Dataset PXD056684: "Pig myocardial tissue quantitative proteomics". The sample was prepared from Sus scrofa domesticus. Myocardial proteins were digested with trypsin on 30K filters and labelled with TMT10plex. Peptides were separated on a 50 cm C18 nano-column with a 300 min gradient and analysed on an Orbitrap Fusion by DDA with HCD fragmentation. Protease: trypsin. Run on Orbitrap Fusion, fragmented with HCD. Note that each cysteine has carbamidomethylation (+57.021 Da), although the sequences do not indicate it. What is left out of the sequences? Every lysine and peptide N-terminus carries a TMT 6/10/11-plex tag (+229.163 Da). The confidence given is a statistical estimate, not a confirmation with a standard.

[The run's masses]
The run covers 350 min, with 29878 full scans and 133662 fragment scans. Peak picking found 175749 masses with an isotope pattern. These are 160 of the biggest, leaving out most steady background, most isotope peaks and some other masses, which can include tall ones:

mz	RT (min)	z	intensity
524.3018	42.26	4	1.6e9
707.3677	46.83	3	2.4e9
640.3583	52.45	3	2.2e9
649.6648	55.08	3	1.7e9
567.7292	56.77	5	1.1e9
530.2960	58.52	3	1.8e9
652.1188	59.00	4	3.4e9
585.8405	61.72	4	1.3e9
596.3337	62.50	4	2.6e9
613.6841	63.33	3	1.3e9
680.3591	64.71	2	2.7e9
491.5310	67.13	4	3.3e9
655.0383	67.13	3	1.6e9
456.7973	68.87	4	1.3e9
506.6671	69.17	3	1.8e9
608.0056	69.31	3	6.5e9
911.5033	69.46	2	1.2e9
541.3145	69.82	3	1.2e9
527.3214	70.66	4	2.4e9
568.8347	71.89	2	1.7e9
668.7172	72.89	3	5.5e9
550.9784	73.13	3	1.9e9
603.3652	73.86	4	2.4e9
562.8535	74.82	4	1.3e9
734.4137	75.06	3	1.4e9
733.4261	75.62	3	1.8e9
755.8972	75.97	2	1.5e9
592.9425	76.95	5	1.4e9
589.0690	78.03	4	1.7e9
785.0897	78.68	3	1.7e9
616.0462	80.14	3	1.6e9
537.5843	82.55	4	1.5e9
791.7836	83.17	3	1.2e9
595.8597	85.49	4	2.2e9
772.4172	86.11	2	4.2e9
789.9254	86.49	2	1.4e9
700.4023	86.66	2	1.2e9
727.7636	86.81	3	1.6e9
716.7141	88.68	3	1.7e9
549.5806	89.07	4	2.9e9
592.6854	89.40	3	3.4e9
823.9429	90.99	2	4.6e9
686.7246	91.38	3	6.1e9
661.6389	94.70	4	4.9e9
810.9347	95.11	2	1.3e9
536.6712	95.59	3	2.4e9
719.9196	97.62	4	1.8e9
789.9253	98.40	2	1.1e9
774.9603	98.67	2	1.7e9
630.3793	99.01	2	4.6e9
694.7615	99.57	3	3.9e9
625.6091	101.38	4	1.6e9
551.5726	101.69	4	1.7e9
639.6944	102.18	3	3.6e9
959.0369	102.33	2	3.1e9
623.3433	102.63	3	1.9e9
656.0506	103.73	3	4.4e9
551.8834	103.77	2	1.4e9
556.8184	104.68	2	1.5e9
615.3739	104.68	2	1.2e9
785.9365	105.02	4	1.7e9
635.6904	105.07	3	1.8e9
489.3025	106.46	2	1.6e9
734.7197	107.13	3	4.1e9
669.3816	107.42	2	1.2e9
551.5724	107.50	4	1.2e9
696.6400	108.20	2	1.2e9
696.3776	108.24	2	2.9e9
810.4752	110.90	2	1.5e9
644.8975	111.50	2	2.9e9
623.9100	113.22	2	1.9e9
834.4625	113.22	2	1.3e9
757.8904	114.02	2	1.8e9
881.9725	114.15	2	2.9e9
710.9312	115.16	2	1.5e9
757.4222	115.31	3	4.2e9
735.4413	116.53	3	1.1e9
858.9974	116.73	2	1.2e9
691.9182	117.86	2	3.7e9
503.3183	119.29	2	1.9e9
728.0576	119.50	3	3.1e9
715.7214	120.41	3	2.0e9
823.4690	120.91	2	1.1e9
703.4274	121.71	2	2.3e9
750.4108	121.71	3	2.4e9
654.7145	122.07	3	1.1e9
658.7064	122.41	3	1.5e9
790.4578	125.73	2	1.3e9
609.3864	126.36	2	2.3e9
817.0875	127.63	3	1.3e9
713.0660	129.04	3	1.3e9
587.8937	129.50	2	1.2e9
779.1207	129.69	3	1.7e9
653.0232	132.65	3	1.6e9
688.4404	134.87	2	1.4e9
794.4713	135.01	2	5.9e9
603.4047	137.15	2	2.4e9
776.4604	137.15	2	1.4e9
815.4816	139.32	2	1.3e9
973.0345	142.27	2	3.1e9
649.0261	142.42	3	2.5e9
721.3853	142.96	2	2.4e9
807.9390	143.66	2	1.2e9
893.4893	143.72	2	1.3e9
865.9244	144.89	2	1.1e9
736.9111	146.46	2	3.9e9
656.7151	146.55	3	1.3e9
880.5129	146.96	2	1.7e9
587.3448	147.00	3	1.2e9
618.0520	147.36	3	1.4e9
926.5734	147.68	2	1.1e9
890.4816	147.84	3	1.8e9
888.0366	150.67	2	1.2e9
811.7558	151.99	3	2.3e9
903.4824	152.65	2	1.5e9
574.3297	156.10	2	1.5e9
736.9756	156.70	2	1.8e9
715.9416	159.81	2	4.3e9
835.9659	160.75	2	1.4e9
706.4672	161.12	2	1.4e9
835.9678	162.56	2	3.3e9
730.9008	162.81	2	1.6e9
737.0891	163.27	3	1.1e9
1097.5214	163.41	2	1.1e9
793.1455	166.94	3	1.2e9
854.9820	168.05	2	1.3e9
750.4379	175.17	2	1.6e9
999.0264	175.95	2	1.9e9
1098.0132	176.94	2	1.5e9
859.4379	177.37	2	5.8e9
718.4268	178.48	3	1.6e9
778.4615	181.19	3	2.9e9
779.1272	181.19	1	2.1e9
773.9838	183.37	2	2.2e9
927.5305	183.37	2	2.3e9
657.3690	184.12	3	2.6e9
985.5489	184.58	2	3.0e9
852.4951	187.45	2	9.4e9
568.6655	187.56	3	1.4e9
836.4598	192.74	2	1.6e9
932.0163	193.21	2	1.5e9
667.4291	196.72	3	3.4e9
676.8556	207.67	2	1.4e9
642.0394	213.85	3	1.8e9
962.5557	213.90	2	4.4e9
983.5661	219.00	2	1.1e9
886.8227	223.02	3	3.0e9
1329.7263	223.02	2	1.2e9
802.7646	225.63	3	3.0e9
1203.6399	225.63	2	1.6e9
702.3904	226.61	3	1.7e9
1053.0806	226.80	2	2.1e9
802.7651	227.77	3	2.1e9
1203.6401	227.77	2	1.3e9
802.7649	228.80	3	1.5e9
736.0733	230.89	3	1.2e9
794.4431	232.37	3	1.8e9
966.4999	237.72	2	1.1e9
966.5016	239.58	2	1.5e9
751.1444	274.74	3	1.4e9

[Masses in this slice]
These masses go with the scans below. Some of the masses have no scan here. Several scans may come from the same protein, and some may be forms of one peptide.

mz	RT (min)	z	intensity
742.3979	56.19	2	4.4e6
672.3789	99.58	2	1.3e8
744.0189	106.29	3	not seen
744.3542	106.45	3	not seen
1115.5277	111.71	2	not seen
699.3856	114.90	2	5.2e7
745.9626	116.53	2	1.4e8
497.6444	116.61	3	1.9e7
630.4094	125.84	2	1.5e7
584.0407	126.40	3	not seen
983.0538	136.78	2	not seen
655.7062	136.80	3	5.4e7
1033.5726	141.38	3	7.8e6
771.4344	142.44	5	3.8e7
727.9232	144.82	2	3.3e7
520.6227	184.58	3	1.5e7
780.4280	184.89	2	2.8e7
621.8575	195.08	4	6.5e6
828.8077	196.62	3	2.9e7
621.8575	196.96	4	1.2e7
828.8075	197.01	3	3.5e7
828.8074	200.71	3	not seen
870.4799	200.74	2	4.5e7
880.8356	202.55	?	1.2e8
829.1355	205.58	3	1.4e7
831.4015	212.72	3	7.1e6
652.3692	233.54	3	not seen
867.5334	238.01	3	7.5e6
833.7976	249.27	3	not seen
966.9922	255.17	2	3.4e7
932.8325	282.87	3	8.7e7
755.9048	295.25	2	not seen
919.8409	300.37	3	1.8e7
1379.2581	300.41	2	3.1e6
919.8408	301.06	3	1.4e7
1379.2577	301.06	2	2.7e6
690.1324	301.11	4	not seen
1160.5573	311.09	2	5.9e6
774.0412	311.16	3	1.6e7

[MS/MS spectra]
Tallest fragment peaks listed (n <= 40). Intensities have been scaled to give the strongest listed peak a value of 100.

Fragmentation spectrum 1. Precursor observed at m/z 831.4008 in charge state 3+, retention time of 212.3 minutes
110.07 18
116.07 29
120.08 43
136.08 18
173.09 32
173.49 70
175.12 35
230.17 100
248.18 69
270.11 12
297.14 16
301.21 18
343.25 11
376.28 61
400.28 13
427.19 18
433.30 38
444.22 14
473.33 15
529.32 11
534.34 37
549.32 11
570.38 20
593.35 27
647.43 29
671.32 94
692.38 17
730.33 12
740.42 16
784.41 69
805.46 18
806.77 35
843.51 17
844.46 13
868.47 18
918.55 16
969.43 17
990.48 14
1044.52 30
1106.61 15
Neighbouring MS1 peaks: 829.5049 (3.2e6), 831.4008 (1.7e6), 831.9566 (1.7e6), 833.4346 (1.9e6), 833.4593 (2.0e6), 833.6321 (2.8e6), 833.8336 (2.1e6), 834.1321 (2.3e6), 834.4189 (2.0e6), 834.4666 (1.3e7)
Peak assignments:
  175.12 y1
  730.33 y6
  990.48 y8
  969.43 b7
  120.08 imm(F)
  136.08 imm(Y)
  230.17 cleaved tag
Peptide: YGSETSDFTVSVFIPEEEAR, probability 60%; else something unlisted, probability 40%
Source protein: Myomesin-1 (MYOM1, A0A5G2RCH7), if the peptide is right

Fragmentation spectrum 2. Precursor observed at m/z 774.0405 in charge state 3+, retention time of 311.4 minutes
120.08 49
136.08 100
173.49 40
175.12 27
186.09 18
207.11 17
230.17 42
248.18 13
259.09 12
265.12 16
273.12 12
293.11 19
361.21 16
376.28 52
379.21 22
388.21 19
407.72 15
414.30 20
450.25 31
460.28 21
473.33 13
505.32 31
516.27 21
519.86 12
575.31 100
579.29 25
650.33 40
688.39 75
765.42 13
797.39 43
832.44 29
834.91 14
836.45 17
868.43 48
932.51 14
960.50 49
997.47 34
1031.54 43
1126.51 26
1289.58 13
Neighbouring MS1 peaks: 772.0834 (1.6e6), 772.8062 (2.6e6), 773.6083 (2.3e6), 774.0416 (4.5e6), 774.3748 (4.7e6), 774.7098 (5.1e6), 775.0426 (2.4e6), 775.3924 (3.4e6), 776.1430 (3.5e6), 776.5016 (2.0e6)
Peak assignments:
  175.12 y1
  450.25 y3
  579.29 y4
  650.33 y5
  797.39 y6
  868.43 y7
  997.47 y8
  1126.51 y9
  1289.58 y10
  361.21 b1
  460.28 b2
  575.31 b3
  688.39 b4
  832.44 b6
  960.50 b7
  1031.54 b8
  932.51 a7
  186.09 int GQ
  259.09 int EE
  265.12 int YE-28
  273.12 int SGQ
  293.11 int YE
  120.08 imm(F)
  136.08 imm(Y)
  230.17 cleaved tag
Peptide: MVDLSGQAYEEAFAEFQR, probability 99%
Source protein: Myomesin-1 (MYOM1, A0A5G2RCH7)

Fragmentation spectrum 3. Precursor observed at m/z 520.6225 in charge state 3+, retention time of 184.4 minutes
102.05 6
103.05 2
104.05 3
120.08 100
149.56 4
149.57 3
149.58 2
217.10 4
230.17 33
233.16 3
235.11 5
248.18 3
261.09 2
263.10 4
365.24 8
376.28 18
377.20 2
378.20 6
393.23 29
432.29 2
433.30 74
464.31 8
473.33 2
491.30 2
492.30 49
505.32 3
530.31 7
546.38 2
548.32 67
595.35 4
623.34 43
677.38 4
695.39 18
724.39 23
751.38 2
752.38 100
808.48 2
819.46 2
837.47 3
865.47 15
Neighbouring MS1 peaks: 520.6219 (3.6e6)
Peak assignments:
  376.28 y1
  433.30 y2
  548.32 y3
  695.39 y4
  808.48 y5
  393.23 b1
  492.30 b2
  623.34 b3
  752.38 b4
  865.47 b5
  530.31 y3-18
  677.38 y4-18
  365.24 a1
  464.31 a2
  595.35 a3
  724.39 a4
  837.47 a5
  235.11 int FD-28
  261.09 int ME
  263.10 int FD
  102.05 imm(E)
  104.05 imm(M)
  120.08 imm(F)
  230.17 cleaved tag
Peptide: YVMELFDGK, probability 99%
Source protein: Myomesin-1 (MYOM1, A0A5G2RCH7)

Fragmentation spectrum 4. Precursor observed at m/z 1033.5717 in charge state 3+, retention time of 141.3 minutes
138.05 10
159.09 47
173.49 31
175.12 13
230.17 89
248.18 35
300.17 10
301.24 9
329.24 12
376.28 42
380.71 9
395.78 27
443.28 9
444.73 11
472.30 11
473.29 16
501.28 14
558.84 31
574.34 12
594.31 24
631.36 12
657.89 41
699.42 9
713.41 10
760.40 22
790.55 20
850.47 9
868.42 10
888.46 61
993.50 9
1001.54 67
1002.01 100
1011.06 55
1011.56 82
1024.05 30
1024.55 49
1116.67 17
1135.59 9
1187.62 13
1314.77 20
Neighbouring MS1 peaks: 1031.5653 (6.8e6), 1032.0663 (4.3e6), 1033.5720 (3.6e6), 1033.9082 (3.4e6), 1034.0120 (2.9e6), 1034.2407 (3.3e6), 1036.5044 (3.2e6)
Peak assignments:
  376.28 y1
  790.55 y3
  395.78 y3(2+)
  1116.67 y6
  558.84 y6(2+)
  1314.77 y8
  657.89 y8(2+)
  473.29 b3
  574.34 b4
  631.36 b5
  760.40 b6
  888.46 b7
  1001.54 b8
  1187.62 b9
  713.41 y9-18(2+)
  300.17 int IW
  159.09 imm(W)
  230.17 cleaved tag
Peptide: SGVTGEQIWLQINEPTPNDKGK, probability 99%
Source protein: Myomesin-1 (MYOM1, A0A5G2RCH7)

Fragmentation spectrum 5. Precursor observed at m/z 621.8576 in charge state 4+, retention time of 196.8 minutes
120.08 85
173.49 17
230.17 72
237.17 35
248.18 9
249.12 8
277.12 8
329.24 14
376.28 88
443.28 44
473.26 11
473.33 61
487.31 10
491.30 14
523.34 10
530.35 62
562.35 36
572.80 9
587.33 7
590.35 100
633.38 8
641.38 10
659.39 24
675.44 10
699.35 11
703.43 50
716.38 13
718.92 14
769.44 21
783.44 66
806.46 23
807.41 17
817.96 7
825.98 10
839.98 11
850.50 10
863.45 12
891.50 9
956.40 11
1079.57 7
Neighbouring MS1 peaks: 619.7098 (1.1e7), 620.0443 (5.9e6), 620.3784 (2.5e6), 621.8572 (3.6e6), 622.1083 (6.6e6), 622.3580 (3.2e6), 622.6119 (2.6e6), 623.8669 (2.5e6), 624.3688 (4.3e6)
Peak assignments:
  376.28 y1
  473.33 y2
  237.17 y2(2+)
  530.35 y3
  659.39 y4
  806.46 y5
  817.96 y10(2+)
  891.50 y11(2+)
  329.24 b1
  443.28 b2
  590.35 b3
  703.43 b4
  850.50 b5
  1079.57 b7
  718.92 b8(2+)
  783.44 b9(2+)
  839.98 b10(2+)
  641.38 y4-18
  562.35 a3
  675.44 a4
  249.12 int FE-28
  277.12 int FE
  487.31 int KE
  587.33 int NDK
  716.38 int NDKE
  120.08 imm(F)
  230.17 cleaved tag
Peptide: VNFIFNDKEIFEGPK, probability 99%
Source protein: Myomesin-1 (MYOM1, A0A5G2RCH7)

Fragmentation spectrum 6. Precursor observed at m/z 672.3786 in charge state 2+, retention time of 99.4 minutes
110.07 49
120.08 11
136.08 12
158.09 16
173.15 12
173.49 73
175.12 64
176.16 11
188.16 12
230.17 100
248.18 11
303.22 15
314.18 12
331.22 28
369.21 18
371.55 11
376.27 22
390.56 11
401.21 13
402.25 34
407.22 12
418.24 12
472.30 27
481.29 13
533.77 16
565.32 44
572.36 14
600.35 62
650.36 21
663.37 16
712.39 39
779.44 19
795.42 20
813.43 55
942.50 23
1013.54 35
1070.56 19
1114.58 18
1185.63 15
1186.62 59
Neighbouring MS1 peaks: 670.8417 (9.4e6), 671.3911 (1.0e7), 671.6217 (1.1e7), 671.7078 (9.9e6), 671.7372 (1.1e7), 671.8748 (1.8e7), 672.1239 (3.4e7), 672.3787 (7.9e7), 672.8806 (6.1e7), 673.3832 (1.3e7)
Peak assignments:
  175.12 y1
  418.24 y4
  779.44 y7
  942.50 y8
  331.22 b1
  402.25 b2
  565.32 b3
  712.39 b4
  813.43 b5
  1013.54 b7
  1070.56 b8
  158.09 y1-17
  314.18 y3-17
  401.21 y4-17
  795.42 b5-18
  303.22 a1
  663.37 precursor-18(2+)
  120.08 imm(F)
  136.08 imm(Y)
  230.17 cleaved tag
Peptide: TAYFTISGVR, probability 99%
Source protein: Myomesin-1 (MYOM1, A0A5G2RCH7)

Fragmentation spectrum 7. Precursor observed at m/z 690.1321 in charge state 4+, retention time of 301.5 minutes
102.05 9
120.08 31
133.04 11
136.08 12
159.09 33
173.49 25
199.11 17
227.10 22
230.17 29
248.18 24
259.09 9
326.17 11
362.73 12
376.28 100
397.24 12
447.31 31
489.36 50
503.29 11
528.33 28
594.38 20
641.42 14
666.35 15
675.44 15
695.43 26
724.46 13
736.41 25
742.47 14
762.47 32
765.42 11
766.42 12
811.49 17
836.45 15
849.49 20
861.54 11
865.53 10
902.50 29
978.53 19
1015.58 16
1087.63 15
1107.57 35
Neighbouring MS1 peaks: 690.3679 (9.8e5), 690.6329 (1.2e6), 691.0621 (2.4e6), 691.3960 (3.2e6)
Peak assignments:
  376.28 y1
  489.36 y2
  675.44 y3
  762.47 y4
  861.54 y5
  1087.63 y7
  528.33 b3
  641.42 b4
  742.47 b5
  902.50 b6
  1015.58 b7
  724.46 b5-18
  199.11 int PT
  227.10 int PE
  326.17 int PEV
  102.05 imm(E)
  133.04 imm(C(cam))
  159.09 imm(W)
  230.17 cleaved tag
Peptide: ALNLTCIVWGDPTPEVSWLK, probability 99%
Source protein: Myomesin-1 (MYOM1, A0A5G2RCH7)

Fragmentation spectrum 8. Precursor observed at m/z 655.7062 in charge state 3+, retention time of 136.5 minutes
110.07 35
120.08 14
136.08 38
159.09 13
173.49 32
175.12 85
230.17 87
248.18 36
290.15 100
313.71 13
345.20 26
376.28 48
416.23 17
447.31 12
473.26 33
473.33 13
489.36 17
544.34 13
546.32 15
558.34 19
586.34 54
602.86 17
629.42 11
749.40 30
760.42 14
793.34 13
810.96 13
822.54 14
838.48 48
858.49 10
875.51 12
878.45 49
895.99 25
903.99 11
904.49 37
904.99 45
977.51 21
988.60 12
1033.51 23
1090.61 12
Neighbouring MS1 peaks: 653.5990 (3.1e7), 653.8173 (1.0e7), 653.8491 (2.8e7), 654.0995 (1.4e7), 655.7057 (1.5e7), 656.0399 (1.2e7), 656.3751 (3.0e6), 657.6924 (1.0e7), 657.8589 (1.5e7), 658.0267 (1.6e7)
Peak assignments:
  175.12 y1
  290.15 y2
  875.51 y5
  988.60 y6
  544.34 y7(2+)
  810.96 y12(2+)
  345.20 b1
  416.23 b2
  473.26 b3
  586.34 b4
  749.40 b5
  878.45 b6
  977.51 b7
  1090.61 b8
  838.48 b11(2+)
  895.99 b12(2+)
  858.49 y5-17
  558.34 a4
  136.08 imm(Y)
  230.17 cleaved tag
Peptide: DAGIYEVILKDDR, probability 99%
Source protein: Myomesin-1 (MYOM1, A0A5G2RCH7)

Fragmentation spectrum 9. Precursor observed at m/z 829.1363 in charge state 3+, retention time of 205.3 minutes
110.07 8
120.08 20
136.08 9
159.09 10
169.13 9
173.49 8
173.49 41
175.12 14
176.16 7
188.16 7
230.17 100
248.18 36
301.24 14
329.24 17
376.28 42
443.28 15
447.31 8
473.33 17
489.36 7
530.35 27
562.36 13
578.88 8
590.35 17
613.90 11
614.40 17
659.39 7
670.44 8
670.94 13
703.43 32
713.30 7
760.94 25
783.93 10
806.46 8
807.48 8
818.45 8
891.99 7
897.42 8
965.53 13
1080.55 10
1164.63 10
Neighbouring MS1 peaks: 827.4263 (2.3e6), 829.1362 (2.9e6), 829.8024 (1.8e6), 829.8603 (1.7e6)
Relative to scan 5, the neutral mass is about 0.99 Da heavier. Recurring here: scan 5's b2, b3, b4, y1, y2, y3, y4 and y5. Shifted by that mass, divided by the ion's charge: that scan's b7 to 1080.55, b9(2+) to 783.93, y10(2+) to 818.45, y11(2+) to 891.99.
Peak assignments:
  376.28 y1
  473.33 y2
  530.35 y3
  659.39 y4
  806.46 y5
  760.94 y9(2+)
  818.45 y10(2+)
  891.99 y11(2+)
  329.24 b1
  443.28 b2
  590.35 b3
  703.43 b4
  965.53 b6
  1080.55 b7
  783.93 b9(2+)
  301.24 a1
  562.36 a3
  120.08 imm(F)
  230.17 cleaved tag
Peptide: VNFIFN[+0.9840]DKEIFEGPK, probability 99%
Source protein: Myomesin-1 (MYOM1, A0A5G2RCH7)

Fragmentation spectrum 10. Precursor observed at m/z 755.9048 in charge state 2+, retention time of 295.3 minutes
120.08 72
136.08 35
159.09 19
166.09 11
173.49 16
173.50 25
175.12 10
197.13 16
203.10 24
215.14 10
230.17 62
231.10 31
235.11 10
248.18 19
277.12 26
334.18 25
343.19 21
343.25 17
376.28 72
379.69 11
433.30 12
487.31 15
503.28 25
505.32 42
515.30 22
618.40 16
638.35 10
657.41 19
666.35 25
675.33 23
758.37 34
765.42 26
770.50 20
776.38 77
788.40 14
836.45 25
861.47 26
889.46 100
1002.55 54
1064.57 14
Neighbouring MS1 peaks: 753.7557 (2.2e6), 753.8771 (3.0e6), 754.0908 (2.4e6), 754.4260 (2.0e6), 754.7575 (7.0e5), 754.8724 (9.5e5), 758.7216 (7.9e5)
Peak assignments:
  166.09 y1
  515.30 b3
  675.33 b4
  776.38 b5
  889.46 b6
  1002.55 b7
  277.12 y2-18
  758.37 b5-18
  487.31 a3
  861.47 a6
  120.08 imm(F)
  230.17 cleaved tag
Peptide: DGICTLLITEF, probability 99%
Source protein: Myomesin-1 (MYOM1, A0A5G2RCH7)

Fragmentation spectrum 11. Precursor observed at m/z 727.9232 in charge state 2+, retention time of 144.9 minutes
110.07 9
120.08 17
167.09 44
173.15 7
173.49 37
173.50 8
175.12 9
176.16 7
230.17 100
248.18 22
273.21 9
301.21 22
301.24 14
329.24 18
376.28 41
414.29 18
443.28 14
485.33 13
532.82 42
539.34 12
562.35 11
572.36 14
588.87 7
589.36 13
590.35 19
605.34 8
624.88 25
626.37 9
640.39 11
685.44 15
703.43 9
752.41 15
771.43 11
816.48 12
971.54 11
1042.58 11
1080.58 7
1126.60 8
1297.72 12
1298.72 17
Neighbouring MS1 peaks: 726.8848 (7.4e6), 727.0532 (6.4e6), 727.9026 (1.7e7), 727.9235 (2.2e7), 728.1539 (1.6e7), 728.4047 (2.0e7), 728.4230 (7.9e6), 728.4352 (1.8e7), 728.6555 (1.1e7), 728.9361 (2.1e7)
Compared with scan 5, the neutral mass is about 1029.57 Da lighter. Shared peaks include scan 5's b1, b2, b3, b4 and y1.
Peak assignments:
  376.28 y1
  605.34 y3
  752.41 y4
  1126.60 y7
  329.24 b1
  443.28 b2
  590.35 b3
  703.43 b4
  301.24 a1
  562.35 a3
  120.08 imm(F)
  230.17 cleaved tag
Peptide: VNFIFNDK, probability 99%
Source protein: Myomesin-1 (MYOM1, A0A5G2RCH7)

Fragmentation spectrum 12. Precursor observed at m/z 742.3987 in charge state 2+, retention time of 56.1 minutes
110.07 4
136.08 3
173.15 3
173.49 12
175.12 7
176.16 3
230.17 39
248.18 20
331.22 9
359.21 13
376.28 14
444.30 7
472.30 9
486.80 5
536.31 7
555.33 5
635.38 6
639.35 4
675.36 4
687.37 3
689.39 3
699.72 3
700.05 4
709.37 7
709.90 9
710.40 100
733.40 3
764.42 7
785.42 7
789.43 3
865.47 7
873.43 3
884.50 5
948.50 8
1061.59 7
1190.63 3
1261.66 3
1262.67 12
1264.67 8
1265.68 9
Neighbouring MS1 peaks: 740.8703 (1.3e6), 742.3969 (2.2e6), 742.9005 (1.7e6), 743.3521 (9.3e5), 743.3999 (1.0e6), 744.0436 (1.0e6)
Peak assignments:
  376.28 y1
  536.31 y2
  635.38 y3
  764.42 y4
  865.47 y5
  359.21 b1
  472.30 b2
  948.50 b6
  1061.59 y7-64
  555.33 b3-64
  785.42 b5-64
  884.50 b6-64
  331.22 a1
  444.30 a2
  710.40 precursor-64(2+)
  733.40 precursor-18(2+)
  230.17 cleaved tag
Peptide: ELM[+15.9949]TEVCK, probability 99%
Source protein: Myomesin-1 (MYOM1, A0A5G2RCH7)

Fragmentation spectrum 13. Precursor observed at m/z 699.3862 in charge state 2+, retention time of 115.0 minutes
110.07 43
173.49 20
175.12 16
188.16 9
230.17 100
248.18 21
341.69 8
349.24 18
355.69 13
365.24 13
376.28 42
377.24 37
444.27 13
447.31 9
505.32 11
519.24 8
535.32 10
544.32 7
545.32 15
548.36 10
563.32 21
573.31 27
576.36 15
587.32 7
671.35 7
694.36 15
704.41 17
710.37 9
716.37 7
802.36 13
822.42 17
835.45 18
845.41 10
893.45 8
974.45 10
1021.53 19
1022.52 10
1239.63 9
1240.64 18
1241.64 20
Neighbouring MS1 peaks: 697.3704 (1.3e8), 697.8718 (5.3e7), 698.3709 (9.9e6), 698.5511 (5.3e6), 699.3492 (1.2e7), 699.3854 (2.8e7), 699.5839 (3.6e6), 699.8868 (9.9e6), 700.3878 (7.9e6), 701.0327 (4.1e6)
Peak assignments:
  376.28 y1
  505.32 y2
  576.36 y3
  704.41 y4
  835.45 y5
  1021.53 y6
  377.24 b1
  563.32 b2
  694.36 b3
  822.42 b4
  893.45 b5
  349.24 a1
  535.32 a2
  230.17 cleaved tag
Peptide: FWMQAEK, probability 99%
Source protein: Myomesin-1 (MYOM1, A0A5G2RCH7)
Probably co-isolated: LEDEEEM[+15.9949]NAELTAK (3+, m/z 699.35): y2 447.31, y3 548.36, b3 587.32, b4 716.37, b5 845.41, b6 974.45

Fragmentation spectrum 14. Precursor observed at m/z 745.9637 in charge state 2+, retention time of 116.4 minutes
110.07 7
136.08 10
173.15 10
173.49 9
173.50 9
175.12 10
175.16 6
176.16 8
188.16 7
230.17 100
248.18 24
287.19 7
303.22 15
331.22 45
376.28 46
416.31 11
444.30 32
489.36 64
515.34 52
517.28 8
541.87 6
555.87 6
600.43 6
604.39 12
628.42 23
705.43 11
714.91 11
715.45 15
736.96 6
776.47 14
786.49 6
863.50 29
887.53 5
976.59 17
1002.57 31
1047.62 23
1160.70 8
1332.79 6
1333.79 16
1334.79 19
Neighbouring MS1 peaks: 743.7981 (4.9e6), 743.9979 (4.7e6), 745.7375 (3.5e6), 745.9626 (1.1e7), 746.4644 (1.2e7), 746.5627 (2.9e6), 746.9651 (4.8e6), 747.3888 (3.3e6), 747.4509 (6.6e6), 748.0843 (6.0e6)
Peak assignments:
  376.28 y1
  489.36 y2
  604.39 y3
  705.43 y4
  776.47 y5
  863.50 y6
  976.59 y7
  1047.62 y8
  1160.70 y9
  331.22 b1
  444.30 b2
  515.34 b3
  628.42 b4
  715.45 b5
  786.49 b6
  887.53 b7
  1002.57 b8
  303.22 a1
  416.31 a2
  600.43 a4
  736.96 precursor-18(2+)
  230.17 cleaved tag
Peptide: TIALSATDLK, probability 99%
Source protein: Myomesin-1 (MYOM1, A0A5G2RCH7)

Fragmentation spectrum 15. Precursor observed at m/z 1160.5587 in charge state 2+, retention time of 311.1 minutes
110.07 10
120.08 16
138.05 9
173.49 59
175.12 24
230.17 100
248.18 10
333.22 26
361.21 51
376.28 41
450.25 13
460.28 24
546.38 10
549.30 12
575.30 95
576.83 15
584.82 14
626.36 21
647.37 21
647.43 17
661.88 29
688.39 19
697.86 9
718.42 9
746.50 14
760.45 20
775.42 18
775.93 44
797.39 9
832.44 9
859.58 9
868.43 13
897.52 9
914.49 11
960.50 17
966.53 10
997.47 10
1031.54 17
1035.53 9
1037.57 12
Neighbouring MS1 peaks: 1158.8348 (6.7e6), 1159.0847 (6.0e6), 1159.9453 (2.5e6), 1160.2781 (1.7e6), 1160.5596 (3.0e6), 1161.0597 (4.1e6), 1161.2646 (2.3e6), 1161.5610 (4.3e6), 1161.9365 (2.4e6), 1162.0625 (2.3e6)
Same neutral mass as scan 2, at another charge and at about the same time. Shared peaks include scan 2's b6, b7, b8, y1, y3, y6, y7 and y8.
Peak assignments:
  175.12 y1
  450.25 y3
  797.39 y6
  868.43 y7
  997.47 y8
  361.21 b1
  460.28 b2
  575.30 b3
  688.39 b4
  775.42 b5
  832.44 b6
  960.50 b7
  1031.54 b8
  333.22 a1
  120.08 imm(F)
  230.17 cleaved tag
Peptide: MVDLSGQAYEEAFAEFQR, probability 99%
Source protein: Myomesin-1 (MYOM1, A0A5G2RCH7)

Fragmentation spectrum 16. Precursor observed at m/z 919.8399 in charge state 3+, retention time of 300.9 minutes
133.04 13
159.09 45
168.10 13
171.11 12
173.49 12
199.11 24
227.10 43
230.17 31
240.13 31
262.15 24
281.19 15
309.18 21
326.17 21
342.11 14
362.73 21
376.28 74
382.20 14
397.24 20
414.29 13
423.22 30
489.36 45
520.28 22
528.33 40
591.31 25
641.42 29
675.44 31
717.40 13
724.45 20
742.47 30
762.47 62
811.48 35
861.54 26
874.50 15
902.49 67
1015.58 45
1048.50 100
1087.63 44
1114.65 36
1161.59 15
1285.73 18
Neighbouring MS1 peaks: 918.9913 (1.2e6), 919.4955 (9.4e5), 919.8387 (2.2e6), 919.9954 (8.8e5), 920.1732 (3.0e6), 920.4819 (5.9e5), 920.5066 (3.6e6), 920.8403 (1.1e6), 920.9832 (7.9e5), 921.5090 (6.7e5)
The same neutral mass as scan 7, in a different charge state. Shared peaks include scan 7's b6, b7, y1, y2, y3, y4, y5 and y7.
Peak assignments:
  376.28 y1
  489.36 y2
  675.44 y3
  762.47 y4
  861.54 y5
  1087.63 y7
  1285.73 y9
  414.29 b2
  528.33 b3
  641.42 b4
  742.47 b5
  902.49 b6
  1015.58 b7
  1114.65 b8
  724.45 b5-18
  874.50 a6
  171.11 int PT-28
  199.11 int PT
  227.10 int PE
  326.17 int PEV
  133.04 imm(C(cam))
  159.09 imm(W)
  230.17 cleaved tag
Peptide: ALNLTCIVWGDPTPEVSWLK, probability 99%
Source protein: Myomesin-1 (MYOM1, A0A5G2RCH7)

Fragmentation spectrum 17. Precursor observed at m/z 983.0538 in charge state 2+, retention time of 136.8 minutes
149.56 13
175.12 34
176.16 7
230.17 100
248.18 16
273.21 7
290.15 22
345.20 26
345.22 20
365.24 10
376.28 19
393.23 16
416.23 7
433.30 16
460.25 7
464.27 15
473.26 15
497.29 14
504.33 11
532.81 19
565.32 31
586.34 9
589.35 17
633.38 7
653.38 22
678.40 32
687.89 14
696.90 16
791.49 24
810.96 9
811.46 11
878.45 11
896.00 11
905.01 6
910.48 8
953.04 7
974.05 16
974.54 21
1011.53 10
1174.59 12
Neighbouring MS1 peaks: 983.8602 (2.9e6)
Same neutral mass as scan 8, at another charge and at about the same time. Recurring here: that scan's b2, b3, b4, b6, b12(2+), y1, y2 and y12(2+).
Peak assignments:
  175.12 y1
  290.15 y2
  810.96 y12(2+)
  345.20 b1
  416.23 b2
  473.26 b3
  586.34 b4
  878.45 b6
  896.00 b12(2+)
  974.05 precursor-18(2+)
  974.54 precursor-17(2+)
  230.17 cleaved tag
  811.46 y12(2+) 13C
Peptide: DAGIYEVILKDDR, probability 99%
Source protein: Myomesin-1 (MYOM1, A0A5G2RCH7)
Probably co-isolated: YATLIYTNYEAGK (2+, m/z 983.04): y1 376.28, y2 433.30, b2 464.27, y3 504.33, b3 565.32, y4 633.38, b4 678.40, b5 791.49, y6 910.48, y7 1011.53, y8 1174.59

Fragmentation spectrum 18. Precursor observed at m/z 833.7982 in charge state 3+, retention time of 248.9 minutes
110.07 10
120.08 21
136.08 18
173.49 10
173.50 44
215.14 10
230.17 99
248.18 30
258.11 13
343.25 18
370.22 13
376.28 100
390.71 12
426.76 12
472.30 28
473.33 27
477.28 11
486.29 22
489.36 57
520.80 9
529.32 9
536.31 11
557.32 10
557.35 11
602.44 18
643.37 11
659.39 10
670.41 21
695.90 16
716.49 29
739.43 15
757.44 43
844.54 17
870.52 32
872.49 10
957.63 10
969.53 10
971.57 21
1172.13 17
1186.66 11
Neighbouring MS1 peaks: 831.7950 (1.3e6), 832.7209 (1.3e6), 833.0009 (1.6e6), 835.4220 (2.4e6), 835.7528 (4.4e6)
Peak assignments:
  376.28 y1
  536.31 y2
  343.25 b1
  557.35 b3
  695.90 b8(2+)
  120.08 imm(F)
  230.17 cleaved tag
Peptide: LVDEAFKELMTEVCK, probability 90%
Source protein: Myomesin-1 (MYOM1, A0A5G2RCH7)

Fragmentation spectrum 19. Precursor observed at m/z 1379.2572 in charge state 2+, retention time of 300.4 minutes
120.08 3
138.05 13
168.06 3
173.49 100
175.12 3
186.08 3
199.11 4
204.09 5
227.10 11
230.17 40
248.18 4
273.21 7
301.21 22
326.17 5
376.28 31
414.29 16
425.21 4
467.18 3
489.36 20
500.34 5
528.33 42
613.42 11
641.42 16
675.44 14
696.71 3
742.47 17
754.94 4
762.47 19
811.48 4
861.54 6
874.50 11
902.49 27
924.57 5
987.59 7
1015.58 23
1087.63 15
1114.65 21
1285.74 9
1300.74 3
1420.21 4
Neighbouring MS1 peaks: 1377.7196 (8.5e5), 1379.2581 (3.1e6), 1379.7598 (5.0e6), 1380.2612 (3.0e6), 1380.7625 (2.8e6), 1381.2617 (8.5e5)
Same neutral mass as scan 7, in a different charge state. Recurring here: scan 7's b6, b7, y1, y2, y3, y4, y5 and y7.
Peak assignments:
  376.28 y1
  489.36 y2
  675.44 y3
  762.47 y4
  861.54 y5
  1087.63 y7
  1285.74 y9
  301.21 b1
  414.29 b2
  528.33 b3
  641.42 b4
  742.47 b5
  902.49 b6
  1015.58 b7
  1114.65 b8
  1300.74 b9
  273.21 a1
  500.34 a3
  613.42 a4
  874.50 a6
  987.59 a7
  199.11 int PT
  227.10 int PE
  326.17 int PEV
  425.21 int PTPE
  230.17 cleaved tag
Peptide: ALNLTCIVWGDPTPEVSWLK, probability 99%
Source protein: Myomesin-1 (MYOM1, A0A5G2RCH7)

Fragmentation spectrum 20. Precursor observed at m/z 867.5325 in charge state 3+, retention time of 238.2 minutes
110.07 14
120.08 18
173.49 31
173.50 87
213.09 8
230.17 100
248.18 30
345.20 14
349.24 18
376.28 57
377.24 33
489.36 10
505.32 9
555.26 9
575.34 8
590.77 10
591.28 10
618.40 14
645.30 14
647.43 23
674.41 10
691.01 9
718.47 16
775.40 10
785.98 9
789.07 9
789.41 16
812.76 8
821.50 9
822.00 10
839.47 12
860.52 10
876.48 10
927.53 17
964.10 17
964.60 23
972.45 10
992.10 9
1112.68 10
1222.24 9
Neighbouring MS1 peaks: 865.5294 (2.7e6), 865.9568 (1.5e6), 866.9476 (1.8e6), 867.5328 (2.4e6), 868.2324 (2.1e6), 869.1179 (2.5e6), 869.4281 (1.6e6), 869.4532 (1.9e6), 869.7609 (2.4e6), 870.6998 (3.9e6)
Peak assignments:
  376.28 y1
  505.32 y2
  618.40 y3
  860.52 y5
  964.10 y13(2+)
  1112.68 y16(2+)
  377.24 b1
  575.34 b3
  674.41 b4
  785.98 b10(2+)
  821.50 b11(2+)
  992.10 b14(2+)
  349.24 a1
  120.08 imm(F)
  230.17 cleaved tag
  822.00 b11(2+) 13C
  964.60 y13(2+) 13C
Peptide: FPTVPIKSELAVEILEK, probability 99%
Source protein: Myomesin-1 (MYOM1, A0A5G2RCH7)

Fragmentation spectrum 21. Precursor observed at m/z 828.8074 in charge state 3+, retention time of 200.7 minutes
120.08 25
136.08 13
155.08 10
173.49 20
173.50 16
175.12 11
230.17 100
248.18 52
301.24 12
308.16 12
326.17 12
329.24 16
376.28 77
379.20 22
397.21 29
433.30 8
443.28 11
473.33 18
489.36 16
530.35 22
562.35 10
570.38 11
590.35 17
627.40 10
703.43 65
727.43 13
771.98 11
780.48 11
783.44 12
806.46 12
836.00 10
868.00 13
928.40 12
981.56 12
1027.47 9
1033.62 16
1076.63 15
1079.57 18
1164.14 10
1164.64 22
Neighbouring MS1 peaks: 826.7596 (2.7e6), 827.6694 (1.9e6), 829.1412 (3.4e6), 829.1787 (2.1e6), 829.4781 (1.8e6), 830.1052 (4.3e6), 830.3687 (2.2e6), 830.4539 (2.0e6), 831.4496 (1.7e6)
Same neutral mass as scan 5, at another charge, but 4 min later. Recurring here: that scan's b2, b3, b7, b9(2+), y1, y2, y3 and y5.
Peak assignments:
  376.28 y1
  473.33 y2
  530.35 y3
  806.46 y5
  329.24 b1
  443.28 b2
  590.35 b3
  1079.57 b7
  783.44 b9(2+)
  301.24 a1
  562.35 a3
  120.08 imm(F)
  230.17 cleaved tag
Peptide: VNFIFNDKEIFEGPK, probability 99%
Source protein: Myomesin-1 (MYOM1, A0A5G2RCH7)

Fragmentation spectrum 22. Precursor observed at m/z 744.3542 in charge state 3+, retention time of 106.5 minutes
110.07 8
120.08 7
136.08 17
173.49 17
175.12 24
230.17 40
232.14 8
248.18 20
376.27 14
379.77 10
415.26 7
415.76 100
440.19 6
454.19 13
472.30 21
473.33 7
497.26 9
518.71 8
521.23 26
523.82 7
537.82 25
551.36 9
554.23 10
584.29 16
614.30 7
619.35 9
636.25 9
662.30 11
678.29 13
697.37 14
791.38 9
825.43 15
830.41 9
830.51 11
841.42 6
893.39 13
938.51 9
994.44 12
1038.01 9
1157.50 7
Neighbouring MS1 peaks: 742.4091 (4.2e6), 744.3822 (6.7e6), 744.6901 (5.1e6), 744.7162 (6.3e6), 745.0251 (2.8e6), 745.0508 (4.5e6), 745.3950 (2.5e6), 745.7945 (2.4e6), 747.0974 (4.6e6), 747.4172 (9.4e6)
Peak assignments:
  175.12 y1
  232.14 y2
  830.41 b5
  697.37 b4-18
  120.08 imm(F)
  136.08 imm(Y)
  230.17 cleaved tag
Peptide: LQDEDEGTYTFQVQDGR isolated at M+1, probability 55%; else something unlisted, probability 45%
Source protein: Myomesin-1 (MYOM1, A0A5G2RCH7), if the peptide is right

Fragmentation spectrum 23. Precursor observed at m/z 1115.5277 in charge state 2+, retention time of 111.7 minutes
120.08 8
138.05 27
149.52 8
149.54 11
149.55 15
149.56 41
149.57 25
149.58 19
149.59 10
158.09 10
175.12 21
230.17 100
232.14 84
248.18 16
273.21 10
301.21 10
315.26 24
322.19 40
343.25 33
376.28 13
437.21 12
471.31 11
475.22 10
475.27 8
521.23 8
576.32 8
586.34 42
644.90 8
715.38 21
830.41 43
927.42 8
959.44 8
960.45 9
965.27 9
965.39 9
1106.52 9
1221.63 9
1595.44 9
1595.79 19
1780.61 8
Peak assignments:
  175.12 y1
  232.14 y2
  475.22 y4
  343.25 b1
  471.31 b2
  586.34 b3
  715.38 b4
  830.41 b5
  959.44 b6
  158.09 y1-17
  315.26 a1
  1106.52 precursor-18(2+)
  120.08 imm(F)
  230.17 cleaved tag
  960.45 b6 13C
Peptide: LQDEDEGTYTFQVQDGR, probability 99%
Source protein: Myomesin-1 (MYOM1, A0A5G2RCH7)

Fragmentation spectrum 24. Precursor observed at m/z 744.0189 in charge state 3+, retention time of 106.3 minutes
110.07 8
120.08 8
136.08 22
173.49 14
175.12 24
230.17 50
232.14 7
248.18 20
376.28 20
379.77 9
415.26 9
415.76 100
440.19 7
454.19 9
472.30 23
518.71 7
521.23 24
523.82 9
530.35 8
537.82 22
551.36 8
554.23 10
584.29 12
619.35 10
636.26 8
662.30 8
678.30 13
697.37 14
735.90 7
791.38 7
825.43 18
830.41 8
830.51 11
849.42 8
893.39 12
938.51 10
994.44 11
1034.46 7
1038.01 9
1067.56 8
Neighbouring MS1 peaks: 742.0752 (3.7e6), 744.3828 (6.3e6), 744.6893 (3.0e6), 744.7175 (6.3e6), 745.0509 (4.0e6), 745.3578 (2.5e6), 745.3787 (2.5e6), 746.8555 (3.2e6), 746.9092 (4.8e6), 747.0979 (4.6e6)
The same neutral mass as scan 23, in a different charge state, but 5 min earlier. The peaks in common include that scan's b5, y1 and y2.
Peak assignments:
  175.12 y1
  232.14 y2
  849.42 y7
  830.41 b5
  697.37 b4-18
  120.08 imm(F)
  136.08 imm(Y)
  230.17 cleaved tag
Peptide: LQDEDEGTYTFQVQDGR, probability 90%
Source protein: Myomesin-1 (MYOM1, A0A5G2RCH7)
Probably co-isolated: KGADIMYTGTVDCWR (3+, m/z 744.38): y3 521.23, y4 636.26, b4 830.51, y7 893.39, y8 994.44

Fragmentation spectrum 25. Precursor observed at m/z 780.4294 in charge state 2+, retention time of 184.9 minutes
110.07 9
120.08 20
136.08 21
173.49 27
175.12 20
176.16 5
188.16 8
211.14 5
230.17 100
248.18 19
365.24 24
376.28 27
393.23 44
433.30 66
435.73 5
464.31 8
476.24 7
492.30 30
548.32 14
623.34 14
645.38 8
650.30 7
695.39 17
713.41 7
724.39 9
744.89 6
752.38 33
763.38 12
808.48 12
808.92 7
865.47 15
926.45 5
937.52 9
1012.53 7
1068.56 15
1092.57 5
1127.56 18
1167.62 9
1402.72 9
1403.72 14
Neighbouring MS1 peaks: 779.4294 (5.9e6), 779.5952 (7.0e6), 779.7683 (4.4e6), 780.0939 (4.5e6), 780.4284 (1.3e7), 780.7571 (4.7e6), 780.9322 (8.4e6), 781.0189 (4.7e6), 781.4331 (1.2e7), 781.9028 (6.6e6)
The same neutral mass as scan 3, in a different charge state. The peaks in common include scan 3's b3, b4, b5, y1, y2, y3, y4 and y5.
Peak assignments:
  376.28 y1
  433.30 y2
  548.32 y3
  695.39 y4
  808.48 y5
  937.52 y6
  1068.56 y7
  1167.62 y8
  393.23 b1
  492.30 b2
  623.34 b3
  752.38 b4
  865.47 b5
  1012.53 b6
  1127.56 b7
  365.24 a1
  464.31 a2
  724.39 a4
  120.08 imm(F)
  136.08 imm(Y)
  230.17 cleaved tag
Peptide: YVMELFDGK, probability 99%
Source protein: Myomesin-1 (MYOM1, A0A5G2RCH7)

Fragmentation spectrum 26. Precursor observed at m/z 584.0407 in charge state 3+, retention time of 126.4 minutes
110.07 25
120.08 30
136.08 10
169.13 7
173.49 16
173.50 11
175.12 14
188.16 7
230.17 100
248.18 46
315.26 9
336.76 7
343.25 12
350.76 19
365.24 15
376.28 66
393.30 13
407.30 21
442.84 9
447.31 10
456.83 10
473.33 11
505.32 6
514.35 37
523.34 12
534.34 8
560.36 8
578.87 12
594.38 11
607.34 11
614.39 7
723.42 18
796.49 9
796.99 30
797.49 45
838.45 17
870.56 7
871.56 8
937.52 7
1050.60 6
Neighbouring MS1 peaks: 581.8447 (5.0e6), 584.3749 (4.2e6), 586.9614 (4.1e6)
Peak assignments:
  376.28 y1
  523.34 y2
  594.38 y3
  723.42 y4
  838.45 y5
  937.52 y6
  1050.60 y7
  343.25 b1
  350.76 b2(2+)
  407.30 b3(2+)
  456.83 b4(2+)
  514.35 b5(2+)
  578.87 b6(2+)
  614.39 b7(2+)
  315.26 a1
  120.08 imm(F)
  230.17 cleaved tag
Peptide: LKLVDEAFK, probability 99%
Source protein: Myomesin-1 (MYOM1, A0A5G2RCH7)

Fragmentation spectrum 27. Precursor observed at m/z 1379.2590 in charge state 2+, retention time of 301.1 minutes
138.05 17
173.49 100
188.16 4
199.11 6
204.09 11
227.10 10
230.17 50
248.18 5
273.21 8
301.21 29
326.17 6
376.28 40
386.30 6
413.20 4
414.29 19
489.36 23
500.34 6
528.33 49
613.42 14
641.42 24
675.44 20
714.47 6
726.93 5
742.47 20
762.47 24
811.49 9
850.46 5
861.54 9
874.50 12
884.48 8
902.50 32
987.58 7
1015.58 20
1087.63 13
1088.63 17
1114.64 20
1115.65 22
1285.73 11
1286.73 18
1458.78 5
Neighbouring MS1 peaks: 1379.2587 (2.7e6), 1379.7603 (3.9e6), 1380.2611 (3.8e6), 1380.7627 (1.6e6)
The same precursor as scan 19. Shared peaks include that scan's b8, y1, y2, y3, y4, y5, y7 and y9.
Peak assignments:
  376.28 y1
  489.36 y2
  675.44 y3
  762.47 y4
  861.54 y5
  1087.63 y7
  1285.73 y9
  301.21 b1
  414.29 b2
  528.33 b3
  641.42 b4
  742.47 b5
  902.50 b6
  1015.58 b7
  1114.64 b8
  884.48 b6-18
  273.21 a1
  386.30 a2
  500.34 a3
  613.42 a4
  714.47 a5
  874.50 a6
  987.58 a7
  199.11 int PT
  227.10 int PE
  326.17 int PEV
  413.20 int PEVS
  230.17 cleaved tag
  1088.63 y7 13C
  1115.65 b8 13C
Peptide: ALNLTCIVWGDPTPEVSWLK, probability 99%
Source protein: Myomesin-1 (MYOM1, A0A5G2RCH7)

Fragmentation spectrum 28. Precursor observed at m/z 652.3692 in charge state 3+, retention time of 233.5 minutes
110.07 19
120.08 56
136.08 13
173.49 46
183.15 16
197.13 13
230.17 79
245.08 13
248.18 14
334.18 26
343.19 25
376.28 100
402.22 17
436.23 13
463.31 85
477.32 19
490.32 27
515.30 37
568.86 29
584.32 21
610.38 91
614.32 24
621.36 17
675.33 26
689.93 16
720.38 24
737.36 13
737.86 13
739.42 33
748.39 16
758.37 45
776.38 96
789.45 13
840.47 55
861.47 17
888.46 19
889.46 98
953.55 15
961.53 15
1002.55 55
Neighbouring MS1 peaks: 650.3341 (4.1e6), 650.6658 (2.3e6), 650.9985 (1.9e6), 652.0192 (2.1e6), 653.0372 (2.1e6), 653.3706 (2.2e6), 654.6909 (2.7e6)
Compared with scan 10, this peptide measures about 444.29 Da heavier. Shared peaks include that scan's b3, b4, b5, b6 and b7. Shifted by that mass: scan 10's y1 to 610.38 (y3 here).
Peak assignments:
  376.28 y1
  463.31 y2
  610.38 y3
  739.42 y4
  840.47 y5
  953.55 y6
  402.22 b2
  515.30 b3
  675.33 b4
  776.38 b5
  889.46 b6
  1002.55 b7
  758.37 b5-18
  748.39 a5
  861.47 a6
  120.08 imm(F)
  230.17 cleaved tag
Peptide: DGICTLLITEFSK, probability 99%
Source protein: Myomesin-1 (MYOM1, A0A5G2RCH7)

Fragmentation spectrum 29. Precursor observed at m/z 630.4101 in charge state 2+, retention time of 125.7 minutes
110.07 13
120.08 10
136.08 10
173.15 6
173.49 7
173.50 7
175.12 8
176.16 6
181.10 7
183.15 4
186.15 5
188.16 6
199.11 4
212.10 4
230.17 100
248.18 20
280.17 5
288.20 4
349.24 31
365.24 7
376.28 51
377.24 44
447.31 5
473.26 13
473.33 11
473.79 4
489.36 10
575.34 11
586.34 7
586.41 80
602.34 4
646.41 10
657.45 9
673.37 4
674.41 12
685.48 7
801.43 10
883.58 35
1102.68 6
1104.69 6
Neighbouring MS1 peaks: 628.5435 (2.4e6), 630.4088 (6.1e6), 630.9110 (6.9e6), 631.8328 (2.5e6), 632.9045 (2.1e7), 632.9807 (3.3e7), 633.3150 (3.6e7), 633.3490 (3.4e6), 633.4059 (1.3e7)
Against scan 20, the neutral mass is about 1340.77 Da lighter. Shared peaks include scan 20's b1, b3, b4 and y1.
Peak assignments:
  376.28 y1
  489.36 y2
  586.41 y3
  685.48 y4
  883.58 y6
  377.24 b1
  575.34 b3
  674.41 b4
  349.24 a1
  646.41 a4
  181.10 int PT-18
  199.11 int PT
  120.08 imm(F)
  230.17 cleaved tag
Peptide: FPTVPIK, probability 98%
Source protein: Myomesin-1 (MYOM1, A0A5G2RCH7)

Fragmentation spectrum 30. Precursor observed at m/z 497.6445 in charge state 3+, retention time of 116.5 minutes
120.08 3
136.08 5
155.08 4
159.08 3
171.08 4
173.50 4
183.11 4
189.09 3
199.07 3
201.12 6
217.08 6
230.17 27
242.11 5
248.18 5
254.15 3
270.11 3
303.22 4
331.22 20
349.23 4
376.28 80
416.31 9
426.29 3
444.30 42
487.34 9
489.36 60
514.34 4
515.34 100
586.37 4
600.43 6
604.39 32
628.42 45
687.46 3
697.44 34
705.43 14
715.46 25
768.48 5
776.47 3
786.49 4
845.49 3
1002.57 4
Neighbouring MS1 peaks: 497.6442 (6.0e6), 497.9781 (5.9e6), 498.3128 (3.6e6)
Same neutral mass as scan 14, at another charge and at about the same time. Recurring here: that scan's b5, b6, b8, y1, y2, y3, y4 and y5.
Peak assignments:
  376.28 y1
  489.36 y2
  604.39 y3
  705.43 y4
  776.47 y5
  331.22 b1
  444.30 b2
  515.34 b3
  628.42 b4
  715.46 b5
  786.49 b6
  1002.57 b8
  586.37 y3-18
  845.49 y6-18
  426.29 b2-18
  697.44 b5-18
  768.48 b6-18
  303.22 a1
  416.31 a2
  487.34 a3
  600.43 a4
  687.46 a5
  159.08 int SA
  183.11 int LS-18
  189.09 int TD-28
  199.07 int TD-18
  201.12 int LS
  217.08 int TD
  230.17 cleaved tag
Peptide: TIALSATDLK, probability 99%
Source protein: Myomesin-1 (MYOM1, A0A5G2RCH7)

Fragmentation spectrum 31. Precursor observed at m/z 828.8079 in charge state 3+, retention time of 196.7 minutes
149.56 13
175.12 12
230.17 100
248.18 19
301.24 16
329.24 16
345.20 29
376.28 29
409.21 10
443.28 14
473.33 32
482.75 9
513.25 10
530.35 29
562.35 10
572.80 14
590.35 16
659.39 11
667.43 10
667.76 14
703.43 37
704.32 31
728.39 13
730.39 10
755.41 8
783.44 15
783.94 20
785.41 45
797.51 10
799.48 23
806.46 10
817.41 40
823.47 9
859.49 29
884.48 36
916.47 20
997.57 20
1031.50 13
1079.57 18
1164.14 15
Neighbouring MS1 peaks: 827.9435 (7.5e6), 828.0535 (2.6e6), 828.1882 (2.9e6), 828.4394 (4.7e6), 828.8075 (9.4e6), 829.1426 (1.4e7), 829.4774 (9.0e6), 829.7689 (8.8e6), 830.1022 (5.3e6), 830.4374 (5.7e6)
The same neutral mass as scan 5, at another charge and at about the same time. Recurring here: that scan's b4, b7, b9(2+), y1, y2, y3, y4 and y5.
Peak assignments:
  376.28 y1
  473.33 y2
  530.35 y3
  659.39 y4
  806.46 y5
  329.24 b1
  443.28 b2
  590.35 b3
  703.43 b4
  1079.57 b7
  783.44 b9(2+)
  301.24 a1
  562.35 a3
  230.17 cleaved tag
  783.94 b9(2+) 13C
Peptide: VNFIFNDKEIFEGPK, probability 99%
Source protein: Myomesin-1 (MYOM1, A0A5G2RCH7)
Probably co-isolated: GGCEAIVDTGTSLIVGPVEEVR (3+, m/z 829.77): y1 175.12, b5 704.32, y6 728.39, y7 785.41, b6 817.41, y8 884.48, b7 916.47, y9 997.57, b8 1031.50

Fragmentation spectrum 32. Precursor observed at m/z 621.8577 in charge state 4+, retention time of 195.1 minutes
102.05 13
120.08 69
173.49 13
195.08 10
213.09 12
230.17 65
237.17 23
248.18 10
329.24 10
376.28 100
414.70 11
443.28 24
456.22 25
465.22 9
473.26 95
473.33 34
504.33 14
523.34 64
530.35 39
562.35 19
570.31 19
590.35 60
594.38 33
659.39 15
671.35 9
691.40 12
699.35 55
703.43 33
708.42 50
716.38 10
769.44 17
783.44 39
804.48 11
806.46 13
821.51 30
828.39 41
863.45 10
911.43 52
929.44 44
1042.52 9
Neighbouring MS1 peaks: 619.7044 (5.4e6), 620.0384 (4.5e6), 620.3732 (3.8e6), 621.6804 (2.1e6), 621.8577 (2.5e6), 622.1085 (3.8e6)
The same neutral mass as scan 31, in a different charge state, but 2 min earlier. Shared peaks include that scan's b3, b4, b9(2+), y1, y2, y3, y4 and y5.
Peak assignments:
  376.28 y1
  473.33 y2
  237.17 y2(2+)
  530.35 y3
  659.39 y4
  806.46 y5
  329.24 b1
  443.28 b2
  590.35 b3
  703.43 b4
  783.44 b9(2+)
  562.35 a3
  716.38 int NDKE
  102.05 imm(E)
  120.08 imm(F)
  230.17 cleaved tag
Peptide: VNFIFNDKEIFEGPK, probability 99%
Source protein: Myomesin-1 (MYOM1, A0A5G2RCH7)
Probably co-isolated: GADPEETILNAFK (3+, m/z 621.68): b3 473.26, y2 523.34, b4 570.31, y3 594.38, b5 699.35, y4 708.42, y5 821.51, b6 828.39, b7 929.44, b8 1042.52

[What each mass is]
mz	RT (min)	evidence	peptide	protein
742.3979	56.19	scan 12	ELM[+15.9949]TEVCK	MYOM1
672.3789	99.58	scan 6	TAYFTISGVR	MYOM1
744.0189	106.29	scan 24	LQDEDEGTYTFQVQDGR	MYOM1
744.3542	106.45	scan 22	LQDEDEGTYTFQVQDGR isolated at M+1 (uncertain)	MYOM1, if the peptide is right
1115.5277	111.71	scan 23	LQDEDEGTYTFQVQDGR	MYOM1
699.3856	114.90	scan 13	FWMQAEK	MYOM1
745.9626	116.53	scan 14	TIALSATDLK	MYOM1
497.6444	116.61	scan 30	TIALSATDLK	MYOM1
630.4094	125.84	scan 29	FPTVPIK	MYOM1
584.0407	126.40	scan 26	LKLVDEAFK	MYOM1
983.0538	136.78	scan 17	DAGIYEVILKDDR	MYOM1
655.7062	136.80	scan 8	DAGIYEVILKDDR	MYOM1
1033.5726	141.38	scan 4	SGVTGEQIWLQINEPTPNDKGK	MYOM1
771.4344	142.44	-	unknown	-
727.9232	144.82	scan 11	VNFIFNDK	MYOM1
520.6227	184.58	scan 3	YVMELFDGK	MYOM1
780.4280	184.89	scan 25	YVMELFDGK	MYOM1
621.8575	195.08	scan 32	VNFIFNDKEIFEGPK	MYOM1
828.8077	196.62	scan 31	VNFIFNDKEIFEGPK	MYOM1
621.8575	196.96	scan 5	VNFIFNDKEIFEGPK	MYOM1
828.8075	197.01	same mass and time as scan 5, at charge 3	VNFIFNDKEIFEGPK	MYOM1
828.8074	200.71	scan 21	VNFIFNDKEIFEGPK	MYOM1
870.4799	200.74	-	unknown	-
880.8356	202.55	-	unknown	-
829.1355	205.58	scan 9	VNFIFN[+0.9840]DKEIFEGPK	MYOM1
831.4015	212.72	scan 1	YGSETSDFTVSVFIPEEEAR (uncertain)	MYOM1, if the peptide is right
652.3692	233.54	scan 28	DGICTLLITEFSK	MYOM1
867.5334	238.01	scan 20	FPTVPIKSELAVEILEK	MYOM1
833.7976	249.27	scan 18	LVDEAFKELMTEVCK	MYOM1
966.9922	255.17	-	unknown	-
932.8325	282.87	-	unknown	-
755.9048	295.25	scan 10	DGICTLLITEF	MYOM1
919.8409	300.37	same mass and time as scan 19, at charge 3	ALNLTCIVWGDPTPEVSWLK	MYOM1
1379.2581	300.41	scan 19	ALNLTCIVWGDPTPEVSWLK	MYOM1
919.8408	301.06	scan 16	ALNLTCIVWGDPTPEVSWLK	MYOM1
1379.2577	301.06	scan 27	ALNLTCIVWGDPTPEVSWLK	MYOM1
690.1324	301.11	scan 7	ALNLTCIVWGDPTPEVSWLK	MYOM1
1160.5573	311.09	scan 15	MVDLSGQAYEEAFAEFQR	MYOM1
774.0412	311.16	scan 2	MVDLSGQAYEEAFAEFQR	MYOM1

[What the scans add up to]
- Scans 2, 3, 4, 5, 6, 7, 8, 9, 10, 11, 12, 13, 14, 15, 16, 17, 18, 19, 20, 21, 23, 24, 25, 26, 27, 28, 29, 30, 31 and 32: 18 peptides of Myomesin-1 (MYOM1, A0A5G2RCH7). These scans cover residues 1112-1128, 1133-1139, 1146-1160, 1179-1195, 1279-1291, 1293-1305, 1312-1338, 1378-1408, 1414-1431, 1460-1479 and 1499-1508 of its 1559 residues. Scans 1 and 22 may belong here too.